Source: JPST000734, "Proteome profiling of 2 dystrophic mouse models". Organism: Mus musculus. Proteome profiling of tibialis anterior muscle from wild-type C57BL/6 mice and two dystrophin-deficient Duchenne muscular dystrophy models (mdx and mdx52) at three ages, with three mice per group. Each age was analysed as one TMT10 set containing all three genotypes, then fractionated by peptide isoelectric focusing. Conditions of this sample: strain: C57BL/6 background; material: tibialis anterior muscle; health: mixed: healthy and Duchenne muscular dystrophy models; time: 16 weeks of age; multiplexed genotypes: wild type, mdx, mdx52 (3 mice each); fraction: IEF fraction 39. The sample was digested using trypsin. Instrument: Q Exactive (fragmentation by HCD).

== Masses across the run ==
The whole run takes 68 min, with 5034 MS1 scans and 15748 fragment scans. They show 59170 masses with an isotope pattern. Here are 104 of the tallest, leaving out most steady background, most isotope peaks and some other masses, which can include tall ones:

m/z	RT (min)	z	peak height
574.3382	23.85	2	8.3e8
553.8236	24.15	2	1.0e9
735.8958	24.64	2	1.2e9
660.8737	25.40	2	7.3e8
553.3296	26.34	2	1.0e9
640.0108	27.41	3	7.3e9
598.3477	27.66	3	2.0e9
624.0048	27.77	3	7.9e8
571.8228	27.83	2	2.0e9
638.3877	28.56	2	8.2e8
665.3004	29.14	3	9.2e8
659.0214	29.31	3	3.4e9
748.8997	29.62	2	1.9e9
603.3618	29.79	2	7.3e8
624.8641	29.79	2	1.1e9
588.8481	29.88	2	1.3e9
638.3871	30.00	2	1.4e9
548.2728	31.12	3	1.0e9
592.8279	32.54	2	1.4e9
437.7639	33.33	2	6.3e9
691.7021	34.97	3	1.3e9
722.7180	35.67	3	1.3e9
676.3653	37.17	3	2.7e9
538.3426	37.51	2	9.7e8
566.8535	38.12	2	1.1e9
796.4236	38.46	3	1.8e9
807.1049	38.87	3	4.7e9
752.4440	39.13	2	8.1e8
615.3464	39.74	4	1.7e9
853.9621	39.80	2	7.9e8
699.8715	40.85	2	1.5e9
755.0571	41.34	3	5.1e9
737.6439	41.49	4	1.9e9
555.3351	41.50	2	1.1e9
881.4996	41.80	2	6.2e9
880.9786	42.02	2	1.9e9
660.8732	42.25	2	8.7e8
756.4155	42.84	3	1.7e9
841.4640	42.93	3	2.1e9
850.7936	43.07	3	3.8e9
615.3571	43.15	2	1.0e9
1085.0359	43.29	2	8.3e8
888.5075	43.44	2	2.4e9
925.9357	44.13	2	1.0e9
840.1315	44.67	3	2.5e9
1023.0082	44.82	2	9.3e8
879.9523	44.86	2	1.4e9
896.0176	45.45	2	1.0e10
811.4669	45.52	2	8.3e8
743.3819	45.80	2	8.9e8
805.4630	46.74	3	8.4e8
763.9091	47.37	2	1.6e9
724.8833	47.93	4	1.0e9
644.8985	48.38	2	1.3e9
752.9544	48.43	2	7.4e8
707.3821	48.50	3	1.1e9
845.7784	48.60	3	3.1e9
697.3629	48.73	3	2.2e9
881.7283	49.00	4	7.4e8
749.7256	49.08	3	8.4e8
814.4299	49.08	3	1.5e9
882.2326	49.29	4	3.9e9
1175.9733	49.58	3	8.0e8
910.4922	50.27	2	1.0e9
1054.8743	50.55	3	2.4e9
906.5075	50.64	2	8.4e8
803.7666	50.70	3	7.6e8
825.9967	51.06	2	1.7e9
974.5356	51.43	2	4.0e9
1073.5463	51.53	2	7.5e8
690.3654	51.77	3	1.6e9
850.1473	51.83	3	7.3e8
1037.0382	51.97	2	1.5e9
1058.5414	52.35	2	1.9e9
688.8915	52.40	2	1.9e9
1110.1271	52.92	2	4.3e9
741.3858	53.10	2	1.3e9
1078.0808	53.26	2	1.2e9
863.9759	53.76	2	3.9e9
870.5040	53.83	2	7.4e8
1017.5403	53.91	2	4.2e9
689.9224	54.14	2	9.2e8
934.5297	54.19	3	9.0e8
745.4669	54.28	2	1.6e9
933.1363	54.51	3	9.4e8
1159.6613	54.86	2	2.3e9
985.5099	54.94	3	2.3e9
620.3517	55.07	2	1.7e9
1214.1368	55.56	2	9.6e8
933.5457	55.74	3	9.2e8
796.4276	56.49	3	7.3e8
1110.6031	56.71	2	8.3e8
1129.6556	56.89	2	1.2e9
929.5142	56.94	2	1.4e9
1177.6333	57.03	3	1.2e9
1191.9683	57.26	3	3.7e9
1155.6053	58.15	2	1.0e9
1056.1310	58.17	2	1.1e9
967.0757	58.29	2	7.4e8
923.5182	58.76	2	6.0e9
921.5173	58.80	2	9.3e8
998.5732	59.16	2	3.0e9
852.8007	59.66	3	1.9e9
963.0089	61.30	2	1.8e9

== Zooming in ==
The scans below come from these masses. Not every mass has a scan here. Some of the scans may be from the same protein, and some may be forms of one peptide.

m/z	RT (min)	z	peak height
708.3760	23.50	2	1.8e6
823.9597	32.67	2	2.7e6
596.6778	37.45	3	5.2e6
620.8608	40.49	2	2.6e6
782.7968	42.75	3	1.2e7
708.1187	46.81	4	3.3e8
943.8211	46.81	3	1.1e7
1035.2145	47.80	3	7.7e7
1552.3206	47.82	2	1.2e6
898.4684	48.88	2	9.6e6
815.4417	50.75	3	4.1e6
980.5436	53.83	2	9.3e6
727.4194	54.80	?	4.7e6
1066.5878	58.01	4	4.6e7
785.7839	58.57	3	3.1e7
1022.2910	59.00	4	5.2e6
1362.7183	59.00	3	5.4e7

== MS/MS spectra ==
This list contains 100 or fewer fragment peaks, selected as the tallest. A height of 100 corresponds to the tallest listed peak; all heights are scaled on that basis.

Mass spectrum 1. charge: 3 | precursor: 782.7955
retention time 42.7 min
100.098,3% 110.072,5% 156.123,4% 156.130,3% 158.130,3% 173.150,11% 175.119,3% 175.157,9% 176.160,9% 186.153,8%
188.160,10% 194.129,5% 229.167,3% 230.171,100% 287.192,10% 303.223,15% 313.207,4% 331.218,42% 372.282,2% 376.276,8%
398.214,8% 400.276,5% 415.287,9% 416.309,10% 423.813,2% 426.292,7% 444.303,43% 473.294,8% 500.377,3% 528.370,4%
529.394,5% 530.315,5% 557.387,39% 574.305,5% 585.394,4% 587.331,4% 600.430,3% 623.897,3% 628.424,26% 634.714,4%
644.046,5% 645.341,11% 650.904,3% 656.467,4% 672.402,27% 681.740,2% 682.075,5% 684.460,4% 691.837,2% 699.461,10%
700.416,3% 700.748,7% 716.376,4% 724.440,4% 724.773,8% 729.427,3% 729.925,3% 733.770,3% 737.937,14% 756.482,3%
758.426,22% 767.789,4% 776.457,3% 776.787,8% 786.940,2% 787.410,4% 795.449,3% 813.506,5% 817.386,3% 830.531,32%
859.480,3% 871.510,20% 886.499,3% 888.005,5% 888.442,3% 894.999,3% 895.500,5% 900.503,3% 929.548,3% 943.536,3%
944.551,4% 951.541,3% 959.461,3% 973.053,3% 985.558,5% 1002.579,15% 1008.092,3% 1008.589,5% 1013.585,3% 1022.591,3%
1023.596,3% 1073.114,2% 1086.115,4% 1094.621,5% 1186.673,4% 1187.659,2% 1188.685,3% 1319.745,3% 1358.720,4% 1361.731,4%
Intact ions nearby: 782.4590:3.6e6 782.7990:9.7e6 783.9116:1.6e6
Peaks accounted for: no assignments
Proposed peptide: unidentified

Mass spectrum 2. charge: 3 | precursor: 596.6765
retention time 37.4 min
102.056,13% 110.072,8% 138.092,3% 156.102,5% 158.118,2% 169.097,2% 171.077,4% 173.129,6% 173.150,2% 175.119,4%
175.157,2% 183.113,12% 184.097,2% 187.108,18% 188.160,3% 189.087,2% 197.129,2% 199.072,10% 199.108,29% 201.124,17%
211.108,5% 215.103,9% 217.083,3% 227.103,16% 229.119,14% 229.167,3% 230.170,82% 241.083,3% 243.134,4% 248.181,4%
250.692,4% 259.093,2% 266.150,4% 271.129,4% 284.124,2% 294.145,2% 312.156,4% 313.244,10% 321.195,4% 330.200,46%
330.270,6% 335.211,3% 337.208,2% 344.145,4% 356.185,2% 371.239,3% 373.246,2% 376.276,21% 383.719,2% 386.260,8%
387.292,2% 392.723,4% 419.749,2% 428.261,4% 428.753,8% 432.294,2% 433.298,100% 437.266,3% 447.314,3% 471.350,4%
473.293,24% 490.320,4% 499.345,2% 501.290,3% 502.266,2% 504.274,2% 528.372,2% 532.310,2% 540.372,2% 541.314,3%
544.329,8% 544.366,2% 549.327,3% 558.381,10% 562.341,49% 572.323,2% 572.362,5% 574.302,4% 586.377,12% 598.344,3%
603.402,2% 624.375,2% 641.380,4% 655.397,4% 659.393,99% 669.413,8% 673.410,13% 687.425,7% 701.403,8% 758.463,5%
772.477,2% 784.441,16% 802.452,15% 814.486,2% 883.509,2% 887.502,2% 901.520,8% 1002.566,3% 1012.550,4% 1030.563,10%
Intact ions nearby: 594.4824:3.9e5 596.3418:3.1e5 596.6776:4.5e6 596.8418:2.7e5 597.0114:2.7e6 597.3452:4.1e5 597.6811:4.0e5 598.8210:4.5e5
Peaks accounted for:
376.276: y1 +K[TMT6plex]
433.298: y2 +G
562.341: y3 +E
659.393: y4 +P
330.200: y4++
758.463: y5 +V
887.502: y6 +E
217.083: b2 +ES
687.425: b4 +LK[TMT6plex]
802.452: b5 +D
901.520: b6 +V
1030.563: b7 +E
544.329: y3-H2O
641.380: y4-H2O
321.195: y4-H2O++
199.072: b2-H2O
312.156: b3-H2O
669.413: b4-H2O
335.211: b4-H2O++
784.441: b5-H2O
392.723: b5-H2O++
883.509: b6-H2O
1012.550: b7-H2O
102.056: a1
189.087: a2
1002.566: a7
173.129: internal SL-CO
183.113: internal SL-H2O
187.108: internal DV-CO
197.129: internal VP
199.108: internal PE-CO
201.124: internal SL
211.108: internal VE-H2O
215.103: internal DV
227.103: internal PE
229.119: internal VE
284.124: internal PEG
344.145: internal DVE
471.350: internal LK[TMT6plex]
473.293: internal K[TMT6plex]D
540.372: internal SLK[TMT6plex]-H2O
558.381: internal SLK[TMT6plex]
572.362: internal K[TMT6plex]DV
586.377: internal LK[TMT6plex]D
673.410: internal SLK[TMT6plex]D
701.403: internal K[TMT6plex]DVE
230.170: tag ion
Proposed peptide: ESLK[TMT6plex]DVEVPEGK[TMT6plex], high, 99%

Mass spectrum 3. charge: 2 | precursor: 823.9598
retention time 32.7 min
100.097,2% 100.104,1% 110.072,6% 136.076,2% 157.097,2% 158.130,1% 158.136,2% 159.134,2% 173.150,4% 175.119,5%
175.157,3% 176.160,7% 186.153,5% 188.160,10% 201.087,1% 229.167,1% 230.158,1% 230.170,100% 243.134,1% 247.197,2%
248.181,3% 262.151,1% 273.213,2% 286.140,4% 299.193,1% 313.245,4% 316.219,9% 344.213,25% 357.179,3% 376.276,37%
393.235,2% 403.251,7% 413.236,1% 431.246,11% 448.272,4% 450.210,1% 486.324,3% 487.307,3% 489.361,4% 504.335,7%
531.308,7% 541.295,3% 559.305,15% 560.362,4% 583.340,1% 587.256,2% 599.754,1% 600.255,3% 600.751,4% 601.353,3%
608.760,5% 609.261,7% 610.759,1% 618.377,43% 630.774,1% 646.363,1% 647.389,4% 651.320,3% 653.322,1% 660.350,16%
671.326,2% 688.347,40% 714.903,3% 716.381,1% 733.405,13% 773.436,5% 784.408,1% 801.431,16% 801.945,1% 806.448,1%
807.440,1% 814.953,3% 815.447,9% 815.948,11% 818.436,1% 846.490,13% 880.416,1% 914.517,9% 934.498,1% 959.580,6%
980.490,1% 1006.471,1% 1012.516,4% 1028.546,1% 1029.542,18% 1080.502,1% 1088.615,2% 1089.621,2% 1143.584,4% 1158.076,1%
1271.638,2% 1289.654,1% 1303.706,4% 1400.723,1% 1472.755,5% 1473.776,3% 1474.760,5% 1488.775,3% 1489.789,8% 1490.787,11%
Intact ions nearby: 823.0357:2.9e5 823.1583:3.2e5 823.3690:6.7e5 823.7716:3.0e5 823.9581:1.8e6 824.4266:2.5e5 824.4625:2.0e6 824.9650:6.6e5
Peaks accounted for:
376.276: y1 +K[TMT6plex]
504.335: y2 +Q
618.377: y3 +N
733.405: y4 +D
846.490: y5 +L
959.580: y6 +I
1088.615: y7 +E
1303.706: y9 +SQ
344.213: b1 +[TMT6plex]-N
431.246: b2 +S
559.305: b3 +Q
688.347: b4 +E
801.431: b5 +I
914.517: b6 +L
1029.542: b7 +D
1143.584: b8 +N
1271.638: b9 +Q
486.324: y2-H2O
487.307: y2-NH3
601.353: y3-NH3
716.381: y4-NH3
413.236: b2-H2O
541.295: b3-H2O
671.326: b4-NH3
784.408: b5-NH3
1012.516: b7-NH3
316.219: a1
403.251: a2
531.308: a3
660.350: a4
773.436: a5
814.953: precursor-H2O++
815.447: precursor-NH3++
243.134: internal EI
230.170: tag ion
815.948: precursor-NH3++ 13C
1089.621: y7 13C
Proposed peptide: [TMT6plex]-NSQEILDNQK[TMT6plex], high, 99%

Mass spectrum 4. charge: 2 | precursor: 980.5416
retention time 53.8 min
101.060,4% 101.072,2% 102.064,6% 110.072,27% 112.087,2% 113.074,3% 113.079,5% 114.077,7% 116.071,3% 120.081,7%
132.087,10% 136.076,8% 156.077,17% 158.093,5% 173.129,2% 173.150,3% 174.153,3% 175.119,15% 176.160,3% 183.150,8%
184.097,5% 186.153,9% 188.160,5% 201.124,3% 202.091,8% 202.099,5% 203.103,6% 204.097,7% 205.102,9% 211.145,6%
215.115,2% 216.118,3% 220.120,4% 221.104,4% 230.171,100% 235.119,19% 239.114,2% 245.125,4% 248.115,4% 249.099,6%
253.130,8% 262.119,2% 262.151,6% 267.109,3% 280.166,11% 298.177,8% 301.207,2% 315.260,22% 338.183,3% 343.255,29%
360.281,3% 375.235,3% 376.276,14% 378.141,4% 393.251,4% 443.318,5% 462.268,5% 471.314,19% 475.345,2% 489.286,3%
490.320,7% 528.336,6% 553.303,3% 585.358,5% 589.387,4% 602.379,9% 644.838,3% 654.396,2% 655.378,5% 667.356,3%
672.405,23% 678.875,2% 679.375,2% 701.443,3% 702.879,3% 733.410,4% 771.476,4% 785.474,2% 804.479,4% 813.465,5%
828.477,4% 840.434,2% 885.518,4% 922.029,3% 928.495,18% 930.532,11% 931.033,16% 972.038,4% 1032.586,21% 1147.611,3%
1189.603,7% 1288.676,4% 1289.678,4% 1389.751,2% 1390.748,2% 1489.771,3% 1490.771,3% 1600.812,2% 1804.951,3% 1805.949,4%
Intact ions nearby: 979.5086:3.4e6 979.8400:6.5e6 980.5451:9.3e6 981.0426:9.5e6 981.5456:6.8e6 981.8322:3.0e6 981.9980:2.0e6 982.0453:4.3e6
Peaks accounted for:
175.119: y1 +R
262.151: y2 +S
375.235: y3 +I
462.268: y4 +S
672.405: y6 +PL
771.476: y7 +V
885.518: y8 +N
1032.586: y9 +F
1147.611: y10 +D
1489.771: y13 +GGK[Succinyl]
343.255: b1 +[TMT6plex]-L
471.314: b2 +Q
528.336: b3 +G
585.358: b4 +G
813.465: b5 +K[Succinyl]
928.495: b6 +D
1189.603: b8 +FN
1288.676: b9 +V
644.838: b9++
158.093: y1-NH3
245.125: y2-NH3
654.396: y6-H2O
655.378: y6-NH3
1600.812: y14-NH3
315.260: a1
443.318: a2
785.474: a5
280.166: internal PLS-H2O
298.177: internal PLS
101.072: imm. Q
112.087: imm. R-NH3
120.081: imm. F
230.171: tag ion
1289.678: b9 13C
1490.771: y13 13C
Proposed peptide: [TMT6plex]-LQGGK[Succinyl]DFNVPLSISR, fairly high, 90%

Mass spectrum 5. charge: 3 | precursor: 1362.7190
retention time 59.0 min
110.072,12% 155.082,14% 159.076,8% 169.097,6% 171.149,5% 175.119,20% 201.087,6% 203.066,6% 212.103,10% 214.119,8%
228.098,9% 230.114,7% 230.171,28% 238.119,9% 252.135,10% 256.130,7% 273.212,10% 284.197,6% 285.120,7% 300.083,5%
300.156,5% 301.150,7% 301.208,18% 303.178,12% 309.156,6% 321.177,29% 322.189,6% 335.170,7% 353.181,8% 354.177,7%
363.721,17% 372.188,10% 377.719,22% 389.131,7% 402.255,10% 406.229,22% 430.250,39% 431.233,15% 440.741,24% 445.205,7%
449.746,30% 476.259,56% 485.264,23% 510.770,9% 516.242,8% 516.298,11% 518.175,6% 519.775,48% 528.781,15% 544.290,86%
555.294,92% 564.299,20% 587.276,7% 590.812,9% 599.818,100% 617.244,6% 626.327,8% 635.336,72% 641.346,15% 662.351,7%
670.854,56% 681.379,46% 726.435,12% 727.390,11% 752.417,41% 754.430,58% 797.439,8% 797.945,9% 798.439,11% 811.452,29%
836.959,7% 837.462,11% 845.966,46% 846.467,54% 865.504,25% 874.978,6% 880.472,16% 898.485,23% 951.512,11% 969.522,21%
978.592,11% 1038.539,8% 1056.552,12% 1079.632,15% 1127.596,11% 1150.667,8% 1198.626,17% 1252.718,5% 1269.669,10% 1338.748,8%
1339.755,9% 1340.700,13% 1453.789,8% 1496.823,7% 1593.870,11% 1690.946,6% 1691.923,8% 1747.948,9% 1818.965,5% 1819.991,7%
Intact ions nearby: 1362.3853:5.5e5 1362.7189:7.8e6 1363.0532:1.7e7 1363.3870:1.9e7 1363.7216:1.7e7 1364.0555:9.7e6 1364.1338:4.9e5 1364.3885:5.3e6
Peaks accounted for:
175.119: y1 +R
303.178: y2 +Q
431.233: y3 +Q
681.379: y5 +HL
752.417: y6 +A
865.504: y7 +L
978.592: y8 +L
1079.632: y9 +T
1150.667: y10 +A
1338.748: y12 +ST
1496.823: y14 +GT
1593.870: y15 +P
797.439: y15++
845.966: y16++ +P
1747.948: y17 +G
301.208: b1 +[TMT6plex]-A
430.250: b2 +E
544.290: b3 +N
641.346: b4 +P
754.430: b5 +L
811.452: b6 +G
898.485: b7 +S
969.522: b8 +A
1056.552: b9 +S
1127.596: b10 +A
1198.626: b11 +A
1269.669: b12 +A
1340.700: b13 +A
1453.789: b14 +L
836.959: y16-H2O++
837.462: y16-NH3++
880.472: b7-H2O
951.512: b8-H2O
1038.539: b9-H2O
273.212: a1
402.255: a2
516.298: a3
726.435: a5
155.082: internal GP
159.076: internal SA
201.087: internal AE
203.066: internal DS
212.103: internal NP
214.119: internal AAA
230.114: internal ASA
238.119: internal PGT-H2O
252.135: internal GPP
256.130: internal PGT
284.197: internal ALV
300.156: internal AEV
301.150: internal ASAA
309.156: internal GPPG
322.189: internal LAH
353.181: internal PPGT
389.131: internal DSDA
110.072: imm. H
230.171: tag ion
797.945: y15++ 13C
798.439: y15++ 13C2
846.467: y16++ 13C
1339.755: y12 13C
Proposed peptide: [TMT6plex]-AENPLGSASAAAALVVDSDAEVAGPPGTSTATLLAHLQQR, high, 99%

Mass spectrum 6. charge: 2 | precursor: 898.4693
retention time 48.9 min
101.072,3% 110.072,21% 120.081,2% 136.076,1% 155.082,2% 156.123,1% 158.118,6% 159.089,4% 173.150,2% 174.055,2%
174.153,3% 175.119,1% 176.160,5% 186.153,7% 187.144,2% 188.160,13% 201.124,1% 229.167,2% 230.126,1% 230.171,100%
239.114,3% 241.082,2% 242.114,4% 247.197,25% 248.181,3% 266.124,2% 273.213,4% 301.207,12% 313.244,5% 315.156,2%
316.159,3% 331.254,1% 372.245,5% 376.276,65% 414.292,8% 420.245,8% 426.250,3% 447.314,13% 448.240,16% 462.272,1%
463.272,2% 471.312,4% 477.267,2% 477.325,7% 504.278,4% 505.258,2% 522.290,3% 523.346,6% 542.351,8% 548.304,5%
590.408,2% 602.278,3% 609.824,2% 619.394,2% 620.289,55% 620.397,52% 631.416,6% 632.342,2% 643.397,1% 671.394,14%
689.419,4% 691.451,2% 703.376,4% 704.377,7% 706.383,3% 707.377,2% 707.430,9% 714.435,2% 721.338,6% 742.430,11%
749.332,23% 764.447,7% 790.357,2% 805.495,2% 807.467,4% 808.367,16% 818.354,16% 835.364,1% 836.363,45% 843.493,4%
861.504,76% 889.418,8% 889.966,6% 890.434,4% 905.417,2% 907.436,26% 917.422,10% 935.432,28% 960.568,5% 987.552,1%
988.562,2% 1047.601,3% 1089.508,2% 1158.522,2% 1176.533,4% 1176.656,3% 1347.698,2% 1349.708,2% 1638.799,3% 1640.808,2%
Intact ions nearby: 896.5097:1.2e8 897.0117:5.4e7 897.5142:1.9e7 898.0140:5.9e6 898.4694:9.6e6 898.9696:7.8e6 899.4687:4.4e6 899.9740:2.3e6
Peaks accounted for:
376.276: y1 +K[TMT6plex]
523.346: y2 +F
620.397: y3 +P
707.430: y4 +S
764.447: y5 +G
861.504: y6 +P
960.568: y7 +V
1047.601: y8 +S
1176.656: y9 +E
448.240: b1 +[TMT6plex]-W[Dioxidation]
505.258: b2 +G
620.289: b3 +D
749.332: b4 +E
836.363: b5 +S
935.432: b6 +V
1089.508: b8 +PG
1176.533: b9 +S
689.419: y4-H2O
843.493: y6-H2O
602.278: b3-H2O
818.354: b5-H2O
917.422: b6-H2O
1158.522: b9-H2O
420.245: a1
477.267: a2
721.338: a4
808.367: a5
907.436: a6
155.082: internal PG
242.114: internal PGS
120.081: imm. F
230.171: tag ion
Proposed peptide: [TMT6plex]-W[Dioxidation]GDESVPGSPFK[TMT6plex], fairly high, 90%

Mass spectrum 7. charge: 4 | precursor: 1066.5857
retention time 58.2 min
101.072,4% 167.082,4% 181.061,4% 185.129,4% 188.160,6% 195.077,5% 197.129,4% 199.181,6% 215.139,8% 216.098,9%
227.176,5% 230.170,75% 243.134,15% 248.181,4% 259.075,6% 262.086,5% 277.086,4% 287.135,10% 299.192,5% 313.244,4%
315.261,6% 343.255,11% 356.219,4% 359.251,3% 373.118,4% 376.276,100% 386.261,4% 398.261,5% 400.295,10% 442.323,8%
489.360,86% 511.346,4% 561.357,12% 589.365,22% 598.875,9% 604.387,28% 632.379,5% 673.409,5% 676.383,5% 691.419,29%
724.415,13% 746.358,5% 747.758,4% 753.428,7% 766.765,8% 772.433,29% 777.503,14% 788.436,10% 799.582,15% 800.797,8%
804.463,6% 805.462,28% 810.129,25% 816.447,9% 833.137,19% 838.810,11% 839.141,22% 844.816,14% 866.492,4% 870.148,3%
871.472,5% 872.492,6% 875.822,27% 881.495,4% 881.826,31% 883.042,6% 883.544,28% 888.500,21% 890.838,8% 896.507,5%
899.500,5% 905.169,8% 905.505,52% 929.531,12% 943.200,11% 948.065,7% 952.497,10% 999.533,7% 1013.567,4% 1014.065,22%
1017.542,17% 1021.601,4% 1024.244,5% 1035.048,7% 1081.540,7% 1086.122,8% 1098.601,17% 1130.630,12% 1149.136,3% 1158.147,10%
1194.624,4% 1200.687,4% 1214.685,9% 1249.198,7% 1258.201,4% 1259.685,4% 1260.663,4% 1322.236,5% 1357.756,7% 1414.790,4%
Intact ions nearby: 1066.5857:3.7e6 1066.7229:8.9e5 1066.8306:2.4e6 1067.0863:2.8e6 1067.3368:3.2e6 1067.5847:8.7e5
Peaks accounted for:
376.276: y1 +K[TMT6plex]
489.360: y2 +L
604.387: y3 +D
691.419: y4 +S
805.462: y5 +N
952.497: y6 +M[Oxidation]
1081.540: y7 +E
1194.624: y8 +L
343.255: b1 +[TMT6plex]-I
442.323: b2 +V
799.582: b3 +K[TMT6plex]
400.295: b3++
598.875: b7++
777.503: b8++ +K[TMT6plex]
883.544: b10++ +PD
589.365: b10+++
948.065: b11++ +E
632.379: b11+++
1021.601: b12++ +F
1086.122: b13++ +E
724.415: b13+++
753.428: b14+++ +S
1158.147: b15++ +G
772.433: b15+++
1214.685: b16++ +I
810.129: b16+++
1258.201: b17++ +S
839.141: b17+++
1322.236: b18++ +Q
881.826: b18+++
1357.756: b19++ +A
905.505: b19+++
943.200: b20+++ +L
359.251: y1-NH3
673.409: y4-H2O
788.436: y5-NH3
888.500: y6-CH4SO
1017.542: y7-CH4SO
1130.630: y8-CH4SO
1149.136: b15-H2O++
1249.198: b17-H2O++
315.261: a1
185.129: internal AL
199.181: internal LL-CO
215.139: internal LE-CO
216.098: internal SQ
227.176: internal LL
243.134: internal LE
259.075: internal EM[Oxidation]-H2O
262.086: internal M[Oxidation]N
277.086: internal EM[Oxidation]
287.135: internal SQA
356.219: internal LLE
101.072: imm. Q
230.170: tag ion
Proposed peptide: [TMT6plex]-IVK[TMT6plex]PNGEK[TMT6plex]PDEFESGISQALLELEM[Oxidation]NSDLK[TMT6plex], high, 99%

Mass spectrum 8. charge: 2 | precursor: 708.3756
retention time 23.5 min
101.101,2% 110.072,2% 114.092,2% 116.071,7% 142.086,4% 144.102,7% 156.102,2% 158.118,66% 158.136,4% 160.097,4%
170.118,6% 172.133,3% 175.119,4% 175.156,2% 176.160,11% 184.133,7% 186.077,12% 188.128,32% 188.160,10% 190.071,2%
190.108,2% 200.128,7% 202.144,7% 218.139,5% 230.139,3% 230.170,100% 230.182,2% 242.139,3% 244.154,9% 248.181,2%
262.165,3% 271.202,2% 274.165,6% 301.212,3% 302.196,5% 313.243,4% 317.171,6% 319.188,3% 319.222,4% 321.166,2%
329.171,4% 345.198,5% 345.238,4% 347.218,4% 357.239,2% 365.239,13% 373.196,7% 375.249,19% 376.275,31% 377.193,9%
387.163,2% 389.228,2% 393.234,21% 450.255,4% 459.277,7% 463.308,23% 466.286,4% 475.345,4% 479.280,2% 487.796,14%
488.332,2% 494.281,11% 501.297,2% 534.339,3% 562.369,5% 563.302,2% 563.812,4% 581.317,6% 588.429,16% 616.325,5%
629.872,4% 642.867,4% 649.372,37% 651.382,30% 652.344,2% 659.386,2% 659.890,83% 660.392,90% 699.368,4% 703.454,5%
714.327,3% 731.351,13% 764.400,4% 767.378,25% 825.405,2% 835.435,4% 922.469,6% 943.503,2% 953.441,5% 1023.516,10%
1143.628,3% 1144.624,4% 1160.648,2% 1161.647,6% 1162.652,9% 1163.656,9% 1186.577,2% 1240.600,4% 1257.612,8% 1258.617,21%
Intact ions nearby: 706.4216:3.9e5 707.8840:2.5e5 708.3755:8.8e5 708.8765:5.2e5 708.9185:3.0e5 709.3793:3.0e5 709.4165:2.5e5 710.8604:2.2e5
Peaks accounted for:
376.275: y1 +K[TMT6plex]
463.308: y2 +S
649.372: y4 +GE
764.400: y5 +D
835.435: y6 +A
922.469: y7 +S
1023.516: y8 +T
393.234: b1 +[TMT6plex]-Y
494.281: b2 +T
581.317: b3 +S
652.344: b4 +A
767.378: b5 +D
953.441: b7 +GE
563.302: b3-H2O
365.239: a1
466.286: a2
699.368: precursor-H2O++
230.170: tag ion
Proposed peptide: [TMT6plex]-YTSADGESK[TMT6plex], high, 99%

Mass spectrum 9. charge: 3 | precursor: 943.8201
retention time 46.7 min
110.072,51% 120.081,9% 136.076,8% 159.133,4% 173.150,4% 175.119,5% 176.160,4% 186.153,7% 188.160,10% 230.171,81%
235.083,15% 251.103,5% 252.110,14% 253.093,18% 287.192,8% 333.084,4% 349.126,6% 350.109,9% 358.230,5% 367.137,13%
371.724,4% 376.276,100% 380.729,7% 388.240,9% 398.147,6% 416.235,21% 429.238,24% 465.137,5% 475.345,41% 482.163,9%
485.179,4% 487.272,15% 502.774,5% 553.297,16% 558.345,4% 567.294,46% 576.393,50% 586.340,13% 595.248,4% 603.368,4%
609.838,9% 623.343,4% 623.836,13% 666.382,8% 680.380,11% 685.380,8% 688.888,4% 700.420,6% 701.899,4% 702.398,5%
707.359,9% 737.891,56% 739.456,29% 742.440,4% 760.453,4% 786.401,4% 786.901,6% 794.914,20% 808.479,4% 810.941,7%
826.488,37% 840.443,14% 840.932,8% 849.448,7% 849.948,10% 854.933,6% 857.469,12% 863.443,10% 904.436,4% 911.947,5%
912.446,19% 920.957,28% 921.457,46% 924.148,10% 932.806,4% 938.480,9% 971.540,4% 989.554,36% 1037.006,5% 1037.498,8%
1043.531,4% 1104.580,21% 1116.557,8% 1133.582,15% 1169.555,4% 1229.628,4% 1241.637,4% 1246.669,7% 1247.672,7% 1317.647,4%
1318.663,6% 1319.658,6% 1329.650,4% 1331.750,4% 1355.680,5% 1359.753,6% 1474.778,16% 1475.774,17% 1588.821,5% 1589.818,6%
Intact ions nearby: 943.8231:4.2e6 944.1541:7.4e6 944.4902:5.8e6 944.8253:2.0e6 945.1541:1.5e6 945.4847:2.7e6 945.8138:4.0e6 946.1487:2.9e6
Peaks accounted for:
376.276: y1 +K[TMT6plex]
475.345: y2 +V
576.393: y3 +T
739.456: y4 +Y
826.488: y5 +S
989.554: y6 +Y
1104.580: y7 +D
1241.637: y8 +H
1355.680: y9 +N
287.192: b1 +[TMT6plex]-G
416.235: b2 +E
487.272: b3 +A
586.340: b4 +V
742.440: b5 +R
371.724: b5++
857.469: b6 +D
429.238: b6++
502.774: b7++ +F
1133.582: b8 +E
567.294: b8++
1246.669: b9 +I
623.836: b9++
1359.753: b10 +I
680.380: b10++
1474.778: b11 +D
737.891: b11++
1588.821: b12 +N
794.914: b12++
863.443: b13++ +H
920.957: b14++ +D
808.479: y5-H2O
971.540: y6-H2O
840.443: b6-NH3
1116.557: b8-NH3
1229.628: b9-NH3
786.401: b12-NH3++
854.933: b13-NH3++
911.947: b14-H2O++
912.446: b14-NH3++
1037.006: b16-H2O++
1037.498: b16-NH3++
1169.555: b18-NH3++
388.240: a2
558.345: a4
1331.750: a10
251.103: internal YS
252.110: internal NH
253.093: internal HD
367.137: internal DNH
482.163: internal DNHD
110.072: imm. H
120.081: imm. F
136.076: imm. Y
230.171: tag ion
786.901: b12-NH3++ 13C
921.457: b14++ 13C
1247.672: b9 13C
1475.774: b11 13C
1589.818: b12 13C
Proposed peptide: [TMT6plex]-GEAVRDFEIIDNHDYSYTVK[TMT6plex], high, 99%

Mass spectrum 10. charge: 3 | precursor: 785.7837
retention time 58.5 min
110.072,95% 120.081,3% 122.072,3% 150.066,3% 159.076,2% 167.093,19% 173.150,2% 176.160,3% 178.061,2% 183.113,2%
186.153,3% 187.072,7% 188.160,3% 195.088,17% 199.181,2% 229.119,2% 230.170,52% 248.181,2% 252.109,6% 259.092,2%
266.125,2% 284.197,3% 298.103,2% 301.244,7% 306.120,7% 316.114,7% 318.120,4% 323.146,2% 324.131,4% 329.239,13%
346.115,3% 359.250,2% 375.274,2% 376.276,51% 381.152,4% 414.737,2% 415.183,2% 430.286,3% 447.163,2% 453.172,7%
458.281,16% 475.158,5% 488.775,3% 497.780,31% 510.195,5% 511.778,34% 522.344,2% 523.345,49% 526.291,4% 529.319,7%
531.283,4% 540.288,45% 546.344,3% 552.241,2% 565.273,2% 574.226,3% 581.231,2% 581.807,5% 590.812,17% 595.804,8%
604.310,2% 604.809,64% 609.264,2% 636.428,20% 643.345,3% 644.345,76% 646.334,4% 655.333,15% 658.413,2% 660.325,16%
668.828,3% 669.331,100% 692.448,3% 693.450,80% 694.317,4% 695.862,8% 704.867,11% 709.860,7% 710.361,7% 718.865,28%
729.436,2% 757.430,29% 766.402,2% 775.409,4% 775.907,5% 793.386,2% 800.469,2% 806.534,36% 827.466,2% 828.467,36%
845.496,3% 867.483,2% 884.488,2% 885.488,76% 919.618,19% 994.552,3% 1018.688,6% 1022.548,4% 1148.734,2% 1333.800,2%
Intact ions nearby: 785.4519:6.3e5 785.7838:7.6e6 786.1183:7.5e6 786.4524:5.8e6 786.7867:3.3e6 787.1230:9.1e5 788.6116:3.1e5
Peaks accounted for:
376.276: y1 +K[TMT6plex]
523.345: y2 +F
636.428: y3 +L
693.450: y4 +G
806.534: y5 +I
919.618: y6 +L
1018.688: y7 +V
1333.800: y10 +GQ[Deamidated]E
329.239: b1 +[TMT6plex]-V
458.281: b2 +E
529.319: b3 +A
644.345: b4 +D
757.430: b5 +L
828.467: b6 +A
885.488: b7 +G
1022.548: b8 +H
511.778: b8++
540.288: b9++ +G
604.809: b10++ +Q[Deamidated]
669.331: b11++ +E
718.865: b12++ +V
775.409: b13++ +L
359.250: y1-NH3
867.483: b7-H2O
531.283: b9-H2O++
595.804: b10-H2O++
660.325: b11-H2O++
709.860: b12-H2O++
766.402: b13-H2O++
301.244: a1
430.286: a2
729.436: a5
800.469: a6
994.552: a8
159.076: internal AD-CO
167.093: internal GH-CO
187.072: internal AD
195.088: internal GH
229.119: internal DL
252.109: internal GHG
259.092: internal Q[Deamidated]E
266.125: internal AGH
284.197: internal LIG
298.103: internal EAD-H2O
316.114: internal EAD
323.146: internal AGHG
324.131: internal HGQ[Deamidated]
381.152: internal GHGQ[Deamidated]
415.183: internal GQ[Deamidated]EV
453.172: internal HGQ[Deamidated]E
110.072: imm. H
120.081: imm. F
230.170: tag ion
710.361: b12-H2O++ 13C
775.907: b13++ 13C
Proposed peptide: [TMT6plex]-VEADLAGHGQ[Deamidated]EVLIGLFK[TMT6plex], high, 99%

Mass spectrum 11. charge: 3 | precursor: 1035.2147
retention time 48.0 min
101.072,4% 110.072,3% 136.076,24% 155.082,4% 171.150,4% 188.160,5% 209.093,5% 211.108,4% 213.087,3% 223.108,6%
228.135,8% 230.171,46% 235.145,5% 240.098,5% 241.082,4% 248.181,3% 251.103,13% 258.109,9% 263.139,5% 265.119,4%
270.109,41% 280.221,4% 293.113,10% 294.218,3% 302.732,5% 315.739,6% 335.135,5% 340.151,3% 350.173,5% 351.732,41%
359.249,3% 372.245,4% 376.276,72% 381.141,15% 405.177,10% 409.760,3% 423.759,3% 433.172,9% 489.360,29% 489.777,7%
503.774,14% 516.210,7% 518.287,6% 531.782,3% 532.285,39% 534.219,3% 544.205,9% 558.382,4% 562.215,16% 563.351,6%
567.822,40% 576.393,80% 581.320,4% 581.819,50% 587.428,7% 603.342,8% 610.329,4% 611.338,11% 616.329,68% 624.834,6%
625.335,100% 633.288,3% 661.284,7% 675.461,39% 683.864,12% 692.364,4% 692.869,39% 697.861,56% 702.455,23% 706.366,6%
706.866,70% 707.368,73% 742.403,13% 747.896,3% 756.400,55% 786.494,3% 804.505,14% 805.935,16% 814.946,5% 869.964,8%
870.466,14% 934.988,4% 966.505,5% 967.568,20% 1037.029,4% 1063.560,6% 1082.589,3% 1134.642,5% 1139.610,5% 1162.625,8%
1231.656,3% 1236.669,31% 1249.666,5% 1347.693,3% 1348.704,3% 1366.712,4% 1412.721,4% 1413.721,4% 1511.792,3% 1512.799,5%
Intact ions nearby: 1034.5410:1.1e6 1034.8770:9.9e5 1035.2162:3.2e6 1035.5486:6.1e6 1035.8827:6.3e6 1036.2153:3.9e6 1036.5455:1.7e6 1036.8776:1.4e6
Peaks accounted for:
376.276: y1 +K[TMT6plex]
489.360: y2 +I
576.393: y3 +S
675.461: y4 +V
804.505: y5 +E
967.568: y6 +Y
1082.589: y7 +D
1139.610: y8 +G
1236.669: y9 +P
587.428: b1 +[TMT6plex]-K[TMT6plex]
294.218: b1++
702.455: b2 +D
351.732: b2++
423.759: b4++ +GS
503.774: b5++ +C[Carbamidomethyl]
1063.560: b6 +G
532.285: b6++
1162.625: b7 +V
581.819: b7++
1249.666: b8 +S
625.335: b8++
1412.721: b9 +Y
706.866: b9++
1511.792: b10 +V
756.400: b10++
805.935: b11++ +V
869.964: b12++ +Q
359.249: y1-NH3
558.382: y3-H2O
786.494: y5-H2O
610.329: y9-NH3++
1347.693: y10-H2O
1231.656: b8-H2O
616.329: b8-H2O++
697.861: b9-H2O++
1134.642: a7
155.082: internal PG
223.108: internal SY-CO
228.135: internal VQ
235.145: internal YV-CO
240.098: internal QE-H2O
251.103: internal SY
258.109: internal QE
263.139: internal YV
265.119: internal YE-CO
270.109: internal PGD
293.113: internal YE
350.173: internal VSY
433.172: internal PGDY
562.215: internal PGDYE
661.284: internal PGDYEV
101.072: imm. Q
136.076: imm. Y
230.171: tag ion
707.368: b9++ 13C
870.466: b12++ 13C
1348.704: y10-H2O 13C
1413.721: b9 13C
1512.799: b10 13C
Proposed peptide: [TMT6plex]-K[TMT6plex]DGSC[Carbamidomethyl]GVSYVVQEPGDYEVSIK[TMT6plex], high, 99%

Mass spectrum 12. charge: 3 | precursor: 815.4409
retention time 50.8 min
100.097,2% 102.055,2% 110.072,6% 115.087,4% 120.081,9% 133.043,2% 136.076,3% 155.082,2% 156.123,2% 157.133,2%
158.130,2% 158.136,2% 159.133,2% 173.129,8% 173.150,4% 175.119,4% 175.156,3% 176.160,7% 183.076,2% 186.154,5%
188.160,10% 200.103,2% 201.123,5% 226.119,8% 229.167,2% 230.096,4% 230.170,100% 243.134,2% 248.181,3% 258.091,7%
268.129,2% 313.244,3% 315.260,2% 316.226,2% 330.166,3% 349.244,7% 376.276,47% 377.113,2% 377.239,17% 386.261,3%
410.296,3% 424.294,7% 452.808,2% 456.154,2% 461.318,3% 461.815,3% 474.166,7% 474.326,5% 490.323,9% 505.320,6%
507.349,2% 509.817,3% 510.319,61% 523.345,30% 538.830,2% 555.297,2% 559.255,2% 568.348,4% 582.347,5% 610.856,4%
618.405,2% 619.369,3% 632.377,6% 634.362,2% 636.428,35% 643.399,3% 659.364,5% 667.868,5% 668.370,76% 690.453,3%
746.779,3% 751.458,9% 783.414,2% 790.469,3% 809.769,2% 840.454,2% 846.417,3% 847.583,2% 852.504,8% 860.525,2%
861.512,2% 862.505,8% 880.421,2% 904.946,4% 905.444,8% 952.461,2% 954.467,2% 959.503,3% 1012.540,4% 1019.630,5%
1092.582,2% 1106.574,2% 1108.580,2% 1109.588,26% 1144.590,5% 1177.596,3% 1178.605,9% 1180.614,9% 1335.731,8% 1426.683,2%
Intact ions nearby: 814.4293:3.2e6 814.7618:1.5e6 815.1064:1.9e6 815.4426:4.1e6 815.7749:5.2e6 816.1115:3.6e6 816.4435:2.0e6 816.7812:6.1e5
Peaks accounted for:
376.276: y1 +K[TMT6plex]
523.345: y2 +F
636.428: y3 +L
751.458: y4 +D
852.504: y5 +T
1012.540: y6 +C[Carbamidomethyl]
1109.588: y7 +P
555.297: y7++
377.239: b1 +[TMT6plex]-F
490.323: b2 +L
847.583: b3 +K[TMT6plex]
424.294: b3++
452.808: b4++ +G
1019.630: b5 +D
510.319: b5++
538.830: b6++ +G
582.347: b7++ +S
610.856: b8++ +G
1335.731: b9 +D
668.370: b9++
904.946: b13++
659.364: b9-H2O++
349.244: a1
809.769: precursor-NH3+++
230.096: internal PC[Carbamidomethyl]-CO
258.091: internal PC[Carbamidomethyl]
330.166: internal TDL
377.113: internal C[Carbamidomethyl]TD
474.166: internal DPC[Carbamidomethyl]T
643.399: internal LK[TMT6plex]GD
120.081: imm. F
133.043: imm. C(cam)
230.170: tag ion
905.444: b13++ 13C
Proposed peptide: [TMT6plex]-FLK[TMT6plex]GDGSGDPC[Carbamidomethyl]TDLFK[TMT6plex], high, 99%

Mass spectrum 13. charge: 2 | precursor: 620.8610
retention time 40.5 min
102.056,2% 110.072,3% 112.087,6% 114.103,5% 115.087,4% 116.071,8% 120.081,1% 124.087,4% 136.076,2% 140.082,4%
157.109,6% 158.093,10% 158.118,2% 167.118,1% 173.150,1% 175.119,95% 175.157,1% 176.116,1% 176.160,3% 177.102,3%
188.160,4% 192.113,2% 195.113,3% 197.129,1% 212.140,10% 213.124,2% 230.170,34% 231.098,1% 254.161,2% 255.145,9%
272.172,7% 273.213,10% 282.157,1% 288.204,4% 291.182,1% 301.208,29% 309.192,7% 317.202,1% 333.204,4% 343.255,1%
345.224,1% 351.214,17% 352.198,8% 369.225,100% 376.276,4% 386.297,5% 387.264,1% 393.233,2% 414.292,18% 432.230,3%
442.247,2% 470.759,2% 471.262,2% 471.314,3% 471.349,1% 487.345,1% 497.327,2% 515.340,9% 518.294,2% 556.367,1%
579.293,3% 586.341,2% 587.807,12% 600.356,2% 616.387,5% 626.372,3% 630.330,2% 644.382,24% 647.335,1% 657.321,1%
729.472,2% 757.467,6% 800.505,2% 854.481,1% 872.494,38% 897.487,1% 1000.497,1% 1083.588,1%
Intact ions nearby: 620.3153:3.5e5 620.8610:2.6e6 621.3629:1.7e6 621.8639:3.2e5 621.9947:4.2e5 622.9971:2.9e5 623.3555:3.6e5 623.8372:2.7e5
Peaks accounted for:
175.119: y1 +R
272.172: y2 +P
369.225: y3 +P
470.759: y8++
301.208: b1 +[TMT6plex]-A
414.292: b2 +L
515.340: b3 +T
644.382: b4 +E
757.467: b5 +I
872.494: b6 +D
157.109: y1-H2O
158.093: y1-NH3
254.161: y2-H2O
255.145: y2-NH3
351.214: y3-H2O
352.198: y3-NH3
497.327: b3-H2O
626.372: b4-H2O
854.481: b6-H2O
273.213: a1
386.297: a2
487.345: a3
616.387: a4
729.472: a5
167.118: internal PP-CO
195.113: internal PP
231.098: internal TE
102.056: imm. E
112.087: imm. R-NH3
230.170: tag ion
471.262: y8++ 13C
Proposed peptide: [TMT6plex]-ALTEIDPPR, high, 99%

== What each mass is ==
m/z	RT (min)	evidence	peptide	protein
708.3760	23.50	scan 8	[TMT6plex]-YTSADGESK[TMT6plex]	Tnn
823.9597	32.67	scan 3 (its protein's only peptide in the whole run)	[TMT6plex]-NSQEILDNQK[TMT6plex]	Gvin1 (rests on one peptide)
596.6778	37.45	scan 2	ESLK[TMT6plex]DVEVPEGK[TMT6plex]	Obscn
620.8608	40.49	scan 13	[TMT6plex]-ALTEIDPPR	Tnn
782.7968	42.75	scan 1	unknown	-
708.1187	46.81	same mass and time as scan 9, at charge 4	[TMT6plex]-GEAVRDFEIIDNHDYSYTVK[TMT6plex]	Flnc
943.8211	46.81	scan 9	[TMT6plex]-GEAVRDFEIIDNHDYSYTVK[TMT6plex]	Flnc
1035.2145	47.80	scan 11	[TMT6plex]-K[TMT6plex]DGSC[Carbamidomethyl]GVSYVVQEPGDYEVSIK[TMT6plex]	Flnc
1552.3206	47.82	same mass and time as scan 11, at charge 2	[TMT6plex]-K[TMT6plex]DGSC[Carbamidomethyl]GVSYVVQEPGDYEVSIK[TMT6plex]	Flnc
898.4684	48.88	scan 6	[TMT6plex]-W[Dioxidation]GDESVPGSPFK[TMT6plex]	Flnc
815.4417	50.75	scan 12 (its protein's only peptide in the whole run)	[TMT6plex]-FLK[TMT6plex]GDGSGDPC[Carbamidomethyl]TDLFK[TMT6plex]	Triap1 (rests on one peptide)
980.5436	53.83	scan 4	[TMT6plex]-LQGGK[Succinyl]DFNVPLSISR	Pdlim7
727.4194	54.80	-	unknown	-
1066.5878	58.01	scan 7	[TMT6plex]-IVK[TMT6plex]PNGEK[TMT6plex]PDEFESGISQALLELEM[Oxidation]NSDLK[TMT6plex]	Rps7
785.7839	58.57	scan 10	[TMT6plex]-VEADLAGHGQ[Deamidated]EVLIGLFK[TMT6plex]	Mb
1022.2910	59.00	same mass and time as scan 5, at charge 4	[TMT6plex]-AENPLGSASAAAALVVDSDAEVAGPPGTSTATLLAHLQQR	Obscn
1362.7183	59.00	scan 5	[TMT6plex]-AENPLGSASAAAALVVDSDAEVAGPPGTSTATLLAHLQQR	Obscn

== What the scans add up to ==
- Scans 2 and 5: 2 peptides of Obscurin (Obscn, A2AAJ9). These scans cover residues 185-224 and 3621-3632 of its 8886 residues.
- Scans 6, 9 and 11: 3 peptides of Filamin-C (Flnc, Q8VHX6). These scans cover residues 913-932, 2366-2387 and 2711-2722 of its 2726 residues.
- Scans 8 and 13: 2 peptides of Tenascin-N (Tnn, Q80Z71). These scans cover residues 1005-1013 and 1231-1239 of its 1560 residues.